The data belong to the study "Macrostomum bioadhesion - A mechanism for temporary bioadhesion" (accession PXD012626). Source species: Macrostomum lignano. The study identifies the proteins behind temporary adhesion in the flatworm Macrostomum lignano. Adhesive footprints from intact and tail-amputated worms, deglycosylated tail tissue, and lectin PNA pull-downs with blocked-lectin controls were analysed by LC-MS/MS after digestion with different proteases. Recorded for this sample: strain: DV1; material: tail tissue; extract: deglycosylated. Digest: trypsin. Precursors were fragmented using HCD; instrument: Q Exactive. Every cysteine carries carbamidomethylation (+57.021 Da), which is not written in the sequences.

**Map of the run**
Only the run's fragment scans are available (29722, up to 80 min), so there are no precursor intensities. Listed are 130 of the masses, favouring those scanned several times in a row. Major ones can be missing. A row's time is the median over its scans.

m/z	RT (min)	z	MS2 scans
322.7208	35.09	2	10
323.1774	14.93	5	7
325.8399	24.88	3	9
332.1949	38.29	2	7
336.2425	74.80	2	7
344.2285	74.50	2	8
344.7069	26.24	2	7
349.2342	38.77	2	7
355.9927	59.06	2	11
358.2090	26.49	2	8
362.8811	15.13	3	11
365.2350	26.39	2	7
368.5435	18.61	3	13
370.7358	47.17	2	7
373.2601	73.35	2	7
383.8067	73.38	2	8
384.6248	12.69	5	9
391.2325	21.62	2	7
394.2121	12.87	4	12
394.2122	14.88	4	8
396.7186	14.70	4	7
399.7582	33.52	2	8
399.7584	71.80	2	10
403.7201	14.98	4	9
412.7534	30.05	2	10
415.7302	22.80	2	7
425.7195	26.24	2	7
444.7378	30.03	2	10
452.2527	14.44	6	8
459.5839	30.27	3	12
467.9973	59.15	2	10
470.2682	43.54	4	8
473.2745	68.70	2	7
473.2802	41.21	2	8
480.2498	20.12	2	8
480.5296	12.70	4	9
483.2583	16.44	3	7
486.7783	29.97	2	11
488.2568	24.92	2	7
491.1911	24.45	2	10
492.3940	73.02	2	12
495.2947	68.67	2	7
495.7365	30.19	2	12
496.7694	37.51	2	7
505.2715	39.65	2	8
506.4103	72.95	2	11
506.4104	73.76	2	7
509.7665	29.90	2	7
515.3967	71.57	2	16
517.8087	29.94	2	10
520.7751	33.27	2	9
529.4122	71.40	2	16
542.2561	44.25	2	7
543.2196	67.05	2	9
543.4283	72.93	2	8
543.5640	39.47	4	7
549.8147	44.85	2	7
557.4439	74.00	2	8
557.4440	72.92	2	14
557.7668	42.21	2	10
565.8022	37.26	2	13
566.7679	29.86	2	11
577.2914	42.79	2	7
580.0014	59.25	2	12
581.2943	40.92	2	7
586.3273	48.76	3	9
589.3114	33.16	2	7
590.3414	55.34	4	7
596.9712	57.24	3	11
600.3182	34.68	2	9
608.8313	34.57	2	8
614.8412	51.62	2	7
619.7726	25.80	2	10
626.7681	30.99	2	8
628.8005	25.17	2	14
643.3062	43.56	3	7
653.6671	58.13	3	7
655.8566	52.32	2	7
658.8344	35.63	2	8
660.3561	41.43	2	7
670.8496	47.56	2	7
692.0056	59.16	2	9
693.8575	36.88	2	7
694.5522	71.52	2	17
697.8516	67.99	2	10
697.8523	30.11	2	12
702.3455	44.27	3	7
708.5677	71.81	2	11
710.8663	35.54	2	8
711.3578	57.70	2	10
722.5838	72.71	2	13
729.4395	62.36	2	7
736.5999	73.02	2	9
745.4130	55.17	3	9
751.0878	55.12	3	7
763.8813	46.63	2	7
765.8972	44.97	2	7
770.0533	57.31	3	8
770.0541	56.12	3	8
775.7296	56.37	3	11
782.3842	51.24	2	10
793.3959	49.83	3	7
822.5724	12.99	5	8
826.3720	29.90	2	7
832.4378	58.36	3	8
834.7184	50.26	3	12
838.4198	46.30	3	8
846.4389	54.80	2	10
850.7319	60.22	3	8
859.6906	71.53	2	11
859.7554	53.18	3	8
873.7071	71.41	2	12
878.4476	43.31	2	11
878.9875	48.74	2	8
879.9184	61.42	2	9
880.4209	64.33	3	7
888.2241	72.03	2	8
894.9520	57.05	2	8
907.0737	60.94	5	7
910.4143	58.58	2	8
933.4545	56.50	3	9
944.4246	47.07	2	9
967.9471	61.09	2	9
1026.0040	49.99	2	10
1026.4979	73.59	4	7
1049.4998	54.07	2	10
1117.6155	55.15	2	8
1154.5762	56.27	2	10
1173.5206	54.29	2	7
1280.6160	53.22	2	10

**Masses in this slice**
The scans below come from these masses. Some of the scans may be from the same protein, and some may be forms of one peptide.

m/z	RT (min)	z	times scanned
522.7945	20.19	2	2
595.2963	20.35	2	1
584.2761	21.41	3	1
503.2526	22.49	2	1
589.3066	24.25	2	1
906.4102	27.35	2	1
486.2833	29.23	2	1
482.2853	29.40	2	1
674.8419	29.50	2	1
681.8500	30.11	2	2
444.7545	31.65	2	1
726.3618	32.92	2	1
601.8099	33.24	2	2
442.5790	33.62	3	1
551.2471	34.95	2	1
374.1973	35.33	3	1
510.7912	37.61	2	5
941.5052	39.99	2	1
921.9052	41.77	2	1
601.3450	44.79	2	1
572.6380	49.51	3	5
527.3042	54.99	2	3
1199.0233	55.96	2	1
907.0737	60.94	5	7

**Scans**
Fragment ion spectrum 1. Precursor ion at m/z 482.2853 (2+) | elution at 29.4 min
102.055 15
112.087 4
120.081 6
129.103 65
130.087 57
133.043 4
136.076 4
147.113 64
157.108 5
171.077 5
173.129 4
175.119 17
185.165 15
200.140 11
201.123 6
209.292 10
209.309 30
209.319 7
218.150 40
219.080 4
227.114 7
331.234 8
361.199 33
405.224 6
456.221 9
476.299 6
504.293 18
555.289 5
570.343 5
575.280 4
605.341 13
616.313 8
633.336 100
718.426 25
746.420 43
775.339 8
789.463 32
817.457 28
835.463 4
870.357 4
Potential peptides:
- RFTVELAK, probability 99%
Assignments: {"633.336": "b5", "129.103": "y1-18", "147.113": "y1", "130.087": "y1-17", "746.420": "b6", "218.150": "y2", "789.463": "a7", "817.457": "b7", "718.426": "a6", "504.293": "b4", "102.055": "imm. E", "605.341": "a5", "200.140": "y2-18", "616.313": "b5-17", "331.234": "y3", "201.123": "y2-17", "120.081": "imm. F", "405.224": "b3", "476.299": "a4", "112.087": "imm. R-17"}

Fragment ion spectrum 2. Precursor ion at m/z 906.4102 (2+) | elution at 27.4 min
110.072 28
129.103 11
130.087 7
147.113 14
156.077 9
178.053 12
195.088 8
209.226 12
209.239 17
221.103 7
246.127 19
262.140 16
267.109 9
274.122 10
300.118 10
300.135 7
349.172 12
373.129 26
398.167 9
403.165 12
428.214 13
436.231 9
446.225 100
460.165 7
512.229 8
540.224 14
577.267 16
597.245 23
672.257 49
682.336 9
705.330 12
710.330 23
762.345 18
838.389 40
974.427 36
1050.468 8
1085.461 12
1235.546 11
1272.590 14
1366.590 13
Potential peptides: not identified

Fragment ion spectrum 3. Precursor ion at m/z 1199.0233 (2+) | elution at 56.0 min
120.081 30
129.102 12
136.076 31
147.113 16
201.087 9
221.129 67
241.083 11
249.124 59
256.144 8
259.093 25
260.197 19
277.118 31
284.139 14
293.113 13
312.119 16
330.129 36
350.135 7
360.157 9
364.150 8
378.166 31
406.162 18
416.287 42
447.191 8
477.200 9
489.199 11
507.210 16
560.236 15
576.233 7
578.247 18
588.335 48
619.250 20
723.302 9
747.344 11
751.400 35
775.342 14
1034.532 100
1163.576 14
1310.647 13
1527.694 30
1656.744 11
Potential peptides:
- TFEEAYEGCFEPWYGDGVLK, probability 99%
Assignments: {"1034.532": "y9", "221.129": "a2", "249.124": "b2", "588.335": "y6", "416.287": "y4", "330.129": "internal EEA", "751.400": "y7", "136.076": "imm. Y", "277.118": "internal FE", "378.166": "b3", "1527.694": "y13", "120.081": "imm. F", "259.093": "internal EE", "619.250": "internal PWYGD", "260.197": "y2", "406.162": "internal FEE", "578.247": "b5", "147.113": "y1", "507.210": "b4", "312.119": "internal EEA-18", "560.236": "b5-18", "1163.576": "y10", "284.139": "internal PW", "1310.647": "y11", "293.113": "internal YE", "129.102": "y1-18", "241.083": "internal EE-18", "489.199": "b4-18", "1656.744": "y14", "360.157": "b3-18", "477.200": "internal FEEA", "723.302": "b6-18", "201.087": "internal EA", "364.150": "internal EAY", "256.144": "internal PW-28", "350.135": "internal YEG"}

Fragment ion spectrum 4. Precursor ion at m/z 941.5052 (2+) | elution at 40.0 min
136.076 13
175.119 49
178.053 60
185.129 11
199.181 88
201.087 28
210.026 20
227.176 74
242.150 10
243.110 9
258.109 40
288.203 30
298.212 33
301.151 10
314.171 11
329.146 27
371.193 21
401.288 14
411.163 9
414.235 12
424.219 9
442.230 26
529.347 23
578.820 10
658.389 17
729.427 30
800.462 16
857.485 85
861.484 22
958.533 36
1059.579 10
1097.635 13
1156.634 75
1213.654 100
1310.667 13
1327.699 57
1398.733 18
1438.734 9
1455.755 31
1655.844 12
Potential peptides:
- IIAEGANGPTTGAAEQILR, probability 99%
Assignments: {"1213.654": "y12", "199.181": "a2", "857.485": "y8", "1156.634": "y11", "227.176": "b2", "1327.699": "y13", "175.119": "y1", "258.109": "internal EQ", "958.533": "y9", "298.212": "b3", "1455.755": "y15", "288.203": "y2", "729.427": "y6", "201.087": "internal AE", "329.146": "internal AEQ", "442.230": "internal AEQI", "529.347": "y4", "371.193": "internal EQI", "1398.733": "y14", "658.389": "y5", "800.462": "y7", "401.288": "y3", "1310.667": "y13-17", "1655.844": "y17", "314.171": "internal IAE", "185.129": "internal IA", "1059.579": "y10", "242.150": "internal QI", "578.820": "y11^2", "301.151": "internal TGAA", "243.110": "internal GAN", "1438.734": "y15-17"}

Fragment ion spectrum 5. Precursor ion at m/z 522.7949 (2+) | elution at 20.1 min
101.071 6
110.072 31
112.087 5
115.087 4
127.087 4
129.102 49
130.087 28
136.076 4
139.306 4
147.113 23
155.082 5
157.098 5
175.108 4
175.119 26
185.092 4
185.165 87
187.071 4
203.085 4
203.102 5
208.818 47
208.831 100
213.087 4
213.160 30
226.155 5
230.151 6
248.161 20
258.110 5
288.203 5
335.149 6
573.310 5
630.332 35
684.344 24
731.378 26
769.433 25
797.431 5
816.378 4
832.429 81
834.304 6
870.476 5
Potential peptides:
- LVTTGNGQVR, probability 90%
Assignments: {"185.165": "a2", "832.429": "y8", "630.332": "y6", "213.160": "b2", "175.119": "y1", "731.378": "y7", "101.071": "imm. Q", "112.087": "imm. R-17", "573.310": "y5", "870.476": "b9"}

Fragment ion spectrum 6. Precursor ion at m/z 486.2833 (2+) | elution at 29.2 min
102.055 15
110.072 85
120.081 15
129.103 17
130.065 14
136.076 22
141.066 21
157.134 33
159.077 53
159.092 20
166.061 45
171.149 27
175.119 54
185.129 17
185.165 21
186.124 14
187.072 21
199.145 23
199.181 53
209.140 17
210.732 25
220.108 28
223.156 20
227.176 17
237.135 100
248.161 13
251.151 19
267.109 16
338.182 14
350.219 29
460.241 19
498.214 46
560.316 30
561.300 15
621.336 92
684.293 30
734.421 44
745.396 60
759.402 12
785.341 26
Potential peptides:
- LLGQGGASLR, probability 40%
Assignments: {"745.396": "y8", "175.119": "y1", "199.181": "a2", "560.316": "y6", "227.176": "b2"}

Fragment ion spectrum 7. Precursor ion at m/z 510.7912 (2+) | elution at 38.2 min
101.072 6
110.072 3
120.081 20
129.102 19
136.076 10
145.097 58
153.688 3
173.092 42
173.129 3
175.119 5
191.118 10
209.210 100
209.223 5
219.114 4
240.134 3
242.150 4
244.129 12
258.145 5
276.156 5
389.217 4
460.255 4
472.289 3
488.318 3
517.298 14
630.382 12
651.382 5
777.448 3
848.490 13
Potential peptides:
- TAAFIGAIEK, probability 99%
Assignments: {"145.097": "a2", "173.092": "b2", "120.081": "imm. F", "129.102": "y1-18", "517.298": "y5", "848.490": "y8", "244.129": "b3", "630.382": "y6", "191.118": "internal AF-28", "276.156": "y2", "258.145": "y2-18", "242.150": "internal IGA", "219.114": "internal AF", "389.217": "internal AFIG", "777.448": "y7"}

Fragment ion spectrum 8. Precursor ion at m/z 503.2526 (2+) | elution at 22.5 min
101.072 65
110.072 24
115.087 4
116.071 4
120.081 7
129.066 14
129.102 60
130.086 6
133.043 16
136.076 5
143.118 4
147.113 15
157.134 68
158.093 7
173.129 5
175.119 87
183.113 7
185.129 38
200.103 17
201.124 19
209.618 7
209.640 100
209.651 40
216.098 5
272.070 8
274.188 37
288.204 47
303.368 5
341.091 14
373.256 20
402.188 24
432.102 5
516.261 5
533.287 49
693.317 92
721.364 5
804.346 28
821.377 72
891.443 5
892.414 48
Potential peptides:
- LAQCCVVR, probability 99%
Assignments: {"693.317": "y5", "175.119": "y1", "821.377": "y6", "157.134": "a2", "101.072": "imm. Q", "533.287": "y4", "892.414": "y7", "185.129": "b2", "274.188": "y2", "804.346": "y6-17", "373.256": "y3", "200.103": "internal AQ", "133.043": "imm. C(cam)", "158.093": "y1-17", "516.261": "y4-17"}

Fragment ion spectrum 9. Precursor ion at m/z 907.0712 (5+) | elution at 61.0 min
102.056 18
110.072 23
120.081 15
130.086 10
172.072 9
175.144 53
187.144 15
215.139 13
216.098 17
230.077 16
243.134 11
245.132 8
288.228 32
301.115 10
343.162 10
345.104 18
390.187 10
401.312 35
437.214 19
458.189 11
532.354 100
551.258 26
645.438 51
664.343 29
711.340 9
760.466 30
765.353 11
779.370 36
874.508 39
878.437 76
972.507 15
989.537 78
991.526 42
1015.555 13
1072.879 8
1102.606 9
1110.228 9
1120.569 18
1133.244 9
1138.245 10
Potential peptides: no peptide assigned

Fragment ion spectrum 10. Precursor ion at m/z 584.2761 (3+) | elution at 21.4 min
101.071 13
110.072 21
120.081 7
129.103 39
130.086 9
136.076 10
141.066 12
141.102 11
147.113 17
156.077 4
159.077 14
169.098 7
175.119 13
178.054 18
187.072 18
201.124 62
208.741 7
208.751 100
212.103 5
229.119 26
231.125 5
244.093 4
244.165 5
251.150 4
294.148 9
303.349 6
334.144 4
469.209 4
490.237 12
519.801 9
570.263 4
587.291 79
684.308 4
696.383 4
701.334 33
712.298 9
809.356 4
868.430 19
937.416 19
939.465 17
Potential peptides:
- ADLSNHGNQLNPNNSR, probability 90%
Assignments: {"587.291": "y5", "701.334": "y6", "110.072": "imm. H", "937.416": "b9", "187.072": "b2", "159.077": "a2", "175.119": "y1", "101.071": "imm. Q", "490.237": "y4", "294.148": "y5^2", "469.209": "b9^2", "684.308": "y6-17", "570.263": "y5-17", "809.356": "b8"}

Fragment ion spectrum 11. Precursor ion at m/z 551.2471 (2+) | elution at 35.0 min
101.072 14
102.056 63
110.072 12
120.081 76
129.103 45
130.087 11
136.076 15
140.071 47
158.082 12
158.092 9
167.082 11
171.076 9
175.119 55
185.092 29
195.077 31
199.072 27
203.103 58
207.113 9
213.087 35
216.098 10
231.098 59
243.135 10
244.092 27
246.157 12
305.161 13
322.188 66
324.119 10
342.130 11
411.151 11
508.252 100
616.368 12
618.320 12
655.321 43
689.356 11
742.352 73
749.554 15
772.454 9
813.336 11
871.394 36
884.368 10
Potential peptides:
- ETESFGEFR, probability 99%
Assignments: {"508.252": "y4", "120.081": "imm. F", "742.352": "y6", "322.188": "y2", "102.056": "a1", "231.098": "b2", "203.103": "a2", "175.119": "y1", "655.321": "y5", "871.394": "y7", "213.087": "b2-18", "305.161": "y2-17", "342.130": "b3-18", "158.092": "y1-17"}

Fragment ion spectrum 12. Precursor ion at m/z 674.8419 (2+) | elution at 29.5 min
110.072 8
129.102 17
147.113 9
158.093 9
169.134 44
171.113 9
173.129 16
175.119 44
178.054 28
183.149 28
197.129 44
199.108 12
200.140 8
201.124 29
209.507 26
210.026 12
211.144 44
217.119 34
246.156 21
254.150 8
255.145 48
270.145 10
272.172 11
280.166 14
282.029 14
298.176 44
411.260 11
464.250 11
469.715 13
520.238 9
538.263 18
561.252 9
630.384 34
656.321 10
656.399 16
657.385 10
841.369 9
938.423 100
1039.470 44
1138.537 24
Potential peptides:
- IPVTPTSDYEAR, probability 99%
Assignments: {"938.423": "y8", "175.119": "y1", "298.176": "internal PVT", "1039.470": "y9", "169.134": "internal PV-28", "211.144": "b2", "197.129": "internal PV", "201.124": "internal VT", "183.149": "a2", "1138.537": "y10", "246.156": "y2", "538.263": "y4", "173.129": "internal VT-28", "280.166": "internal PVT-18", "469.715": "y8^2", "199.108": "internal TP", "411.260": "b4", "520.238": "y9^2", "841.369": "y7", "171.113": "internal TP-28", "158.093": "y1-17"}

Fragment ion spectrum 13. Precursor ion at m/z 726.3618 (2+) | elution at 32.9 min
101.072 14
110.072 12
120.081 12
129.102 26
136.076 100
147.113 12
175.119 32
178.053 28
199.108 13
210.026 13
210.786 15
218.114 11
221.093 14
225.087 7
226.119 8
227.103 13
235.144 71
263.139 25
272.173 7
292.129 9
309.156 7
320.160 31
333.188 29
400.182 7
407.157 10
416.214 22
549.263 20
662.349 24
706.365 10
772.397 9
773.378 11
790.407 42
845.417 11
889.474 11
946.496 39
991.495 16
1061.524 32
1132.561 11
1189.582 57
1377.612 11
Potential peptides:
- VYGADGVQLTDSAR, probability 99%
Assignments: {"136.076": "imm. Y", "235.144": "a2", "1189.582": "y12", "790.407": "y7", "946.496": "y9", "1061.524": "y10", "175.119": "y1", "320.160": "b3", "333.188": "y3", "263.139": "b2", "662.349": "y6", "549.263": "y5", "221.093": "internal YG", "101.072": "imm. Q", "773.378": "y7-17", "889.474": "y8", "1132.561": "y11", "407.157": "internal YGAD", "772.397": "y7-18", "292.129": "internal YGA", "400.182": "internal DGVQ"}

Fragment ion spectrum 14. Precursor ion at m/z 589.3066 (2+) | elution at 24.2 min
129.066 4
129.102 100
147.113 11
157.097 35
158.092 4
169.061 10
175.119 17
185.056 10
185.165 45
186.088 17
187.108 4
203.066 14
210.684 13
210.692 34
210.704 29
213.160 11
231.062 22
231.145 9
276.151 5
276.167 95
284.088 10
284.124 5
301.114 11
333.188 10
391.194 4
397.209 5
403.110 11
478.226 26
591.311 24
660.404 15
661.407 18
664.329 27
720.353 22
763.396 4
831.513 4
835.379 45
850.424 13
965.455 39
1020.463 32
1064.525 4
Potential peptides:
- IVDSVTTETGR, probability 99%
Assignments: {"185.165": "a2", "965.455": "y9", "664.329": "y6", "175.119": "y1", "850.424": "y8", "213.160": "b2", "333.188": "y3", "397.209": "b4-18", "158.092": "y1-17", "1064.525": "y10", "763.396": "y7"}
Looks chimeric with: GVGQDELSDTR, charge 2, m/z 588.78; its peaks: b2 157.097, y2 276.167, y3 391.194, y4 478.226, y5 591.311, y6 720.353, y7 835.379, y9 1020.463

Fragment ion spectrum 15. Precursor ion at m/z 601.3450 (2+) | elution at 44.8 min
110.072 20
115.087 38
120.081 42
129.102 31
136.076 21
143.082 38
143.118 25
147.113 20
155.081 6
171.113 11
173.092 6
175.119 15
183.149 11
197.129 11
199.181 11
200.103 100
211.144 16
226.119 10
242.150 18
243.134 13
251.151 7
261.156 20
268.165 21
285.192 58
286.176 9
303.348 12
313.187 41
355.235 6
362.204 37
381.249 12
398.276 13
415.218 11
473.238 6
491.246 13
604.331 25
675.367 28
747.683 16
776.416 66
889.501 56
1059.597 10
Potential peptides:
- AAGLLTALETNK, probability 99%
Assignments: {"200.103": "b3", "776.416": "y7", "285.192": "a4", "889.501": "y8", "313.187": "b4", "143.082": "b2", "115.087": "a2", "362.204": "y3", "129.102": "y1-18", "675.367": "y6", "604.331": "y5", "143.118": "internal GL-28", "268.165": "internal LTA-18", "147.113": "y1", "261.156": "y2", "242.150": "internal AGL", "491.246": "y4", "243.134": "internal LE", "171.113": "internal GL", "415.218": "internal TALE", "1059.597": "y10", "286.176": "internal LTA", "173.092": "internal TA", "155.081": "internal TA-18", "355.235": "internal AGLL", "473.238": "y4-18"}

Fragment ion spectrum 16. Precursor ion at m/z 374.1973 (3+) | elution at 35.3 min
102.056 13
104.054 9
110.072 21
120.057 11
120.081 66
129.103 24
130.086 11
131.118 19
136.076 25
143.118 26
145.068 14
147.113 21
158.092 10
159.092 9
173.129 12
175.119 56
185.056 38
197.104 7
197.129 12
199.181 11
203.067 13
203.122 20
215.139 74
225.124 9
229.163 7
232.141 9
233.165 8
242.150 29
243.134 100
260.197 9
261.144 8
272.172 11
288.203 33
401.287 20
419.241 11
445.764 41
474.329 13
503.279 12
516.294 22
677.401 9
Potential peptides:
- DDGRFEIIR, probability 99%
Assignments: {"120.081": "imm. F", "175.119": "y1", "445.764": "y7^2", "288.203": "y2", "401.287": "y3", "102.056": "imm. E", "203.067": "a2", "503.279": "y8^2", "158.092": "y1-17", "677.401": "y5"}

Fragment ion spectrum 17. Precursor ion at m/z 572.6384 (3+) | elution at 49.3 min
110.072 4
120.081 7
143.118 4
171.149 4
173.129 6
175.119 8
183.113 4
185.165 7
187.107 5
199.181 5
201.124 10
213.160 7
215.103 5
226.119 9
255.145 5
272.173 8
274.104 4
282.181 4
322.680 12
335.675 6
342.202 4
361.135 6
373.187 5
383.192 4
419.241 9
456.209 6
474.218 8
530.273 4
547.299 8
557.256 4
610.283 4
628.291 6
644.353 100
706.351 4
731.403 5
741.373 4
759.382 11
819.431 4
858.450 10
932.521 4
Potential peptides: no peptide assigned

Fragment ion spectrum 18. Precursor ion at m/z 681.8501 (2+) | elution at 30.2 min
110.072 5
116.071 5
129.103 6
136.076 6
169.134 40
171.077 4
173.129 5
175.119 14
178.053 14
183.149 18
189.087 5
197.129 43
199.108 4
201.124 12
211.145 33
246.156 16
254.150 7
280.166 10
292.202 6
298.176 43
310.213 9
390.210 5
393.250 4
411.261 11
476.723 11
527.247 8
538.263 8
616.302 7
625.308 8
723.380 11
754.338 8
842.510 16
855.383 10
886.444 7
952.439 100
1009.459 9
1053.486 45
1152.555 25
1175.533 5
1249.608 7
Potential peptides:
- IPVTPTSEYEAR, probability 99%
Assignments: {"952.439": "y8", "1053.486": "y9", "197.129": "internal PV", "298.176": "internal PVT", "169.134": "internal PV-28", "211.145": "b2", "1152.555": "y10", "183.149": "a2", "246.156": "y2", "175.119": "y1", "201.124": "internal VT", "411.261": "b4", "476.723": "y8^2", "280.166": "internal PVT-18", "855.383": "y7", "310.213": "b3", "625.308": "y11^2", "527.247": "y9^2", "754.338": "y6", "538.263": "y4", "1249.608": "y11", "616.302": "y11-18^2", "292.202": "b3-18", "136.076": "imm. Y", "189.087": "internal TS", "173.129": "internal VT-28", "171.077": "internal TS-18", "393.250": "b4-18", "199.108": "internal TP"}

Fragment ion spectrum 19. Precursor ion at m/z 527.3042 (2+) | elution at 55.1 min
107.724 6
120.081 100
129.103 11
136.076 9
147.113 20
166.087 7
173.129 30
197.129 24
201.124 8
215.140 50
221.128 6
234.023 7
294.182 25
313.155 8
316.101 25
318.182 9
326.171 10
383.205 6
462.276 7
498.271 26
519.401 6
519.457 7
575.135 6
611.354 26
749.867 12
Potential peptides: unidentified

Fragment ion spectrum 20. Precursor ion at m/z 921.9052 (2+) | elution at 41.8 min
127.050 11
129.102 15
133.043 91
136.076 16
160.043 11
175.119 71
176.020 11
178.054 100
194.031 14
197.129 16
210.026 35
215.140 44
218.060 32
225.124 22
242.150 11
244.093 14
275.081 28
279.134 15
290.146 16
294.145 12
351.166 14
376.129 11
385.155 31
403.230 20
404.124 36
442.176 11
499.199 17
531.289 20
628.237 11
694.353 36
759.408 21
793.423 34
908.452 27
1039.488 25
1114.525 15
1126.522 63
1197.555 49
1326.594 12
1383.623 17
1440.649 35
Potential peptides:
- ELCGGEASMDVYQLDR, probability 99%
Assignments: {"133.043": "imm. C(cam)", "175.119": "y1", "1126.522": "y9", "1197.555": "y10", "215.140": "a2", "404.124": "internal CGGE", "694.353": "y5", "1440.649": "y13", "793.423": "y6", "218.060": "internal CG", "385.155": "b3-18", "275.081": "internal CGG", "908.452": "y7", "1039.488": "y8", "225.124": "b2-18", "531.289": "y4", "403.230": "y3", "499.199": "b5-18", "1383.623": "y12", "136.076": "imm. Y", "290.146": "y2", "244.093": "internal GGE", "1326.594": "y11", "242.150": "internal QL", "442.176": "b4-18", "628.237": "b6-18"}

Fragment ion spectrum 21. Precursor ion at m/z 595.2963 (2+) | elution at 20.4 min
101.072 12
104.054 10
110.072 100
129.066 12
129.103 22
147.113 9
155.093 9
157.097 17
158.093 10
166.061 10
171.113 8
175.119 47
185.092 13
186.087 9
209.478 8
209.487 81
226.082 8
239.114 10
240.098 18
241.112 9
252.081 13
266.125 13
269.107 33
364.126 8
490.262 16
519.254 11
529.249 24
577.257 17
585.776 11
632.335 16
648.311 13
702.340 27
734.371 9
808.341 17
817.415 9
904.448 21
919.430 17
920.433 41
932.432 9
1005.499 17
Potential peptides:
- SPTSGQLAASDR, probability 99%
Assignments: {"175.119": "y1", "904.448": "y9", "157.097": "a2", "1005.499": "y10", "632.335": "y6", "185.092": "b2", "101.072": "imm. Q", "519.254": "y5", "158.093": "y1-17", "817.415": "y8"}

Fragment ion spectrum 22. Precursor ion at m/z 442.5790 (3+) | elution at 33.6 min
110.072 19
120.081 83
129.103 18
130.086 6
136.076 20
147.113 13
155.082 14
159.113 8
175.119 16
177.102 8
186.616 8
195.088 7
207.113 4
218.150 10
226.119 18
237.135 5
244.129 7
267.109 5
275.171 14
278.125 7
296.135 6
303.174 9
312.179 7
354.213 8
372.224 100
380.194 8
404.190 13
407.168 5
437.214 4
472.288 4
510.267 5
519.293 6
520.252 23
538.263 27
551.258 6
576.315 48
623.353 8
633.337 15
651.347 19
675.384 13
Potential peptides:
- IEHGTIVGFPGAK, probability 99%
Assignments: {"372.224": "y4", "120.081": "imm. F", "576.315": "y6", "538.263": "b5", "520.252": "b5-18", "651.347": "b6", "110.072": "imm. H", "129.103": "y1-18", "226.119": "internal PGA", "633.337": "b6-18", "275.171": "y3", "155.082": "internal PG", "675.384": "y7", "147.113": "y1", "218.150": "y2", "186.616": "y4^2", "354.213": "y4-18", "380.194": "b3", "623.353": "a6", "278.125": "internal HGT-18", "195.088": "internal HG", "130.086": "y1-17", "519.293": "y5", "296.135": "internal HGT", "510.267": "a5", "267.109": "internal EH", "437.214": "b4"}

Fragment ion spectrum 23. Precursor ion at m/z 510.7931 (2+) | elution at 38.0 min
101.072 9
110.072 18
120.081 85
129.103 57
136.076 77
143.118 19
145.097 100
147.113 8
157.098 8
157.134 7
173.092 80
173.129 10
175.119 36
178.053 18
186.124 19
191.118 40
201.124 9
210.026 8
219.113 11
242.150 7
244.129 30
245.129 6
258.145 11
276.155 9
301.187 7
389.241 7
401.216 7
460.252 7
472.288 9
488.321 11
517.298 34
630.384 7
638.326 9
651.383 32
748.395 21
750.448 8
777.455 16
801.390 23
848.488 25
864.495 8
The same precursor as scan 7 and at about the same time. Shared peaks include scan 7's b2, b3, y2, y5, y6, y7 and y8.
Potential peptides:
- TAAFIGAIEK, probability 99%
Assignments: {"145.097": "a2", "120.081": "imm. F", "173.092": "b2", "129.103": "y1-18", "191.118": "internal AF-28", "517.298": "y5", "244.129": "b3", "848.488": "y8", "777.455": "y7", "219.113": "internal AF", "258.145": "y2-18", "276.155": "y2", "147.113": "y1", "242.150": "internal IGA", "630.384": "y6", "389.241": "y3"}

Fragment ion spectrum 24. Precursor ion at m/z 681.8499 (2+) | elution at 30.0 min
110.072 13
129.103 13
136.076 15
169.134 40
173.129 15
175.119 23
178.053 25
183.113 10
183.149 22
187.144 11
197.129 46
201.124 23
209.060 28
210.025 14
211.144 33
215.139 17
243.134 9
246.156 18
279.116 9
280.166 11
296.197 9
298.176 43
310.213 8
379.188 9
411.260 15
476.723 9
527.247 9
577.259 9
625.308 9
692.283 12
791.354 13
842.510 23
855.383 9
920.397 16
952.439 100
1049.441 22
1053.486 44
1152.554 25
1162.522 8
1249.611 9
Same precursor as scan 18 and at about the same time. Recurring here: that scan's y7, y8, y8^2, y9, y9^2, y10, y11 and y11^2.
Potential peptides:
- IPVTPTSEYEAR, probability 99%
Assignments: {"952.439": "y8", "197.129": "internal PV", "1053.486": "y9", "298.176": "internal PVT", "169.134": "internal PV-28", "211.144": "b2", "1152.554": "y10", "201.124": "internal VT", "175.119": "y1", "183.149": "a2", "246.156": "y2", "411.260": "b4", "136.076": "imm. Y", "173.129": "internal VT-28", "280.166": "internal PVT-18", "183.113": "internal VT-18", "625.308": "y11^2", "855.383": "y7", "476.723": "y8^2", "1249.611": "y11", "527.247": "y9^2", "310.213": "b3"}

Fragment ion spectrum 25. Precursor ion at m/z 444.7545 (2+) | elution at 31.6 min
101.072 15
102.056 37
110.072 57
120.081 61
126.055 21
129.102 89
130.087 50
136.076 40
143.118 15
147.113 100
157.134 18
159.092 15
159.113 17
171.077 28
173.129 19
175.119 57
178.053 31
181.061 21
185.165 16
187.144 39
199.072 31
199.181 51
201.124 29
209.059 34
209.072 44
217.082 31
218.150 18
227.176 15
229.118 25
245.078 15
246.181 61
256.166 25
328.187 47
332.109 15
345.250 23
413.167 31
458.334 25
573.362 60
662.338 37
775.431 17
Potential peptides:
- ESVDLVVK, probability 95%
Assignments: {"147.113": "y1", "129.102": "y1-18", "246.181": "y2", "573.362": "y5", "130.087": "y1-17", "328.187": "internal VDL", "102.056": "a1", "199.072": "b2-18", "413.167": "b4-18", "217.082": "b2", "458.334": "y4", "345.250": "y3"}

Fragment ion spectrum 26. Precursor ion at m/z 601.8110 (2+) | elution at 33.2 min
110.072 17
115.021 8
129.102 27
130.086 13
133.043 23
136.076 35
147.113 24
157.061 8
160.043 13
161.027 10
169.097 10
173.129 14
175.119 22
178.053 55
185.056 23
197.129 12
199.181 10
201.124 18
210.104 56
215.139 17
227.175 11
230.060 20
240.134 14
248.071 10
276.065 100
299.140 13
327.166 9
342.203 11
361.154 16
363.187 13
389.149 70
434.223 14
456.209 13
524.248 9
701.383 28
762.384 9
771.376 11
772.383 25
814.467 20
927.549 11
Potential peptides:
- CDILVPAASEK, probability 99%
Assignments: {"276.065": "b2", "389.149": "b3", "701.383": "y7", "129.102": "y1-18", "147.113": "y1", "133.043": "a1", "814.467": "y8", "361.154": "a3", "240.134": "internal PAA", "434.223": "y4", "363.187": "y3", "456.209": "internal PAASE", "130.086": "y1-17", "197.129": "internal VP", "342.203": "internal DIL", "227.175": "internal IL", "927.549": "y9", "248.071": "a2", "169.097": "internal PA", "199.181": "internal IL-28", "327.166": "internal PAAS"}

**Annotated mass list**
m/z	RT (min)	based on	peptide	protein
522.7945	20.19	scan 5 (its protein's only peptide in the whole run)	LVTTGNGQVR	Ubiquitin-conjugating enzyme E2 Z (A0A1I8GS15) (rests on one peptide)
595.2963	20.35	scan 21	SPTSGQLAASDR	Methyl-accepting transducer domain-containing protein (A0A1I8IJU0)
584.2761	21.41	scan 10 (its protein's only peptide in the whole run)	ADLSNHGNQLNPNNSR	Uncharacterized protein (A0A267DFV7) (rests on one peptide)
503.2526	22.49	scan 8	LAQCCVVR	VWFA domain-containing protein (A0A267GJ37)
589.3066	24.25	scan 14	IVDSVTTETGR	Methyl-accepting transducer domain-containing protein (A0A1I8IJU0)
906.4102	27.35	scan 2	unknown	-
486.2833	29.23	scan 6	LLGQGGASLR (only a guess)	KH_dom_type_1 domain-containing protein (A0A1I8IW80), if the peptide is right
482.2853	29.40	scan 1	RFTVELAK	glutamate dehydrogenase [NAD(P)(+)] (A0A267G5X9)
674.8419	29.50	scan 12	IPVTPTSDYEAR	glutamate dehydrogenase [NAD(P)(+)] (A0A267G5X9)
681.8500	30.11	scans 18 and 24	IPVTPTSEYEAR	a variant or close relative of glutamate dehydrogenase [NAD(P)(+)] (A0A267G5X9)
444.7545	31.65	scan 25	ESVDLVVK	C-1-tetrahydrofolate synthase, cytoplasmic (A0A267H0D7)
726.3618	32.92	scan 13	VYGADGVQLTDSAR	C-1-tetrahydrofolate synthase, cytoplasmic (A0A267H0D7)
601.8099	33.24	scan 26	CDILVPAASEK	glutamate dehydrogenase [NAD(P)(+)] (A0A267G5X9)
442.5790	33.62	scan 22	IEHGTIVGFPGAK	glutamate dehydrogenase [NAD(P)(+)] (A0A267G5X9)
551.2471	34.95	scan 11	ETESFGEFR	Methyl-accepting transducer domain-containing protein (A0A1I8IJU0)
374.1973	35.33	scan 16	DDGRFEIIR	glutamate dehydrogenase [NAD(P)(+)] (A0A267G5X9)
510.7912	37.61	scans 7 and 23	TAAFIGAIEK	glutamate dehydrogenase [NAD(P)(+)] (A0A267G5X9)
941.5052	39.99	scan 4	IIAEGANGPTTGAAEQILR	glutamate dehydrogenase [NAD(P)(+)] (A0A267G5X9)
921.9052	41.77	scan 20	ELCGGEASMDVYQLDR	WSC domain-containing protein (A0A1I8G8U0)
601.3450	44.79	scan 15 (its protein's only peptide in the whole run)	AAGLLTALETNK	Tropomodulin (A0A267ETV0) (rests on one peptide)
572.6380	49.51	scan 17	unknown	-
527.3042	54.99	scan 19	unknown	-
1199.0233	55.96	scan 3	TFEEAYEGCFEPWYGDGVLK	WSC domain-containing protein (A0A1I8G8U0)
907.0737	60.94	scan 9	unknown	-

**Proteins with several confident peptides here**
- Scans 1, 4, 7, 12, 16, 18, 22, 23, 24 and 26: 8 peptides of glutamate dehydrogenase [NAD(P)(+)] (BOX15_Mlig011448g1, A0A267G5X9) or of its close relatives.
- Scans 3 and 20: 2 peptides of WSC domain-containing protein (A0A1I8G8U0). These scans cover residues 26-45 and 108-123 of its 250 residues.
- Scans 11, 14 and 21: 3 peptides of Methyl-accepting transducer domain-containing protein (A0A1I8IJU0). These scans cover residues 198-206, 249-259 and 2721-2732 of its 3047 residues.
- Scans 13 and 25: 2 peptides of C-1-tetrahydrofolate synthase, cytoplasmic (BOX15_Mlig000257g1, A0A267H0D7). These scans cover residues 793-800 and 899-912 of its 1001 residues.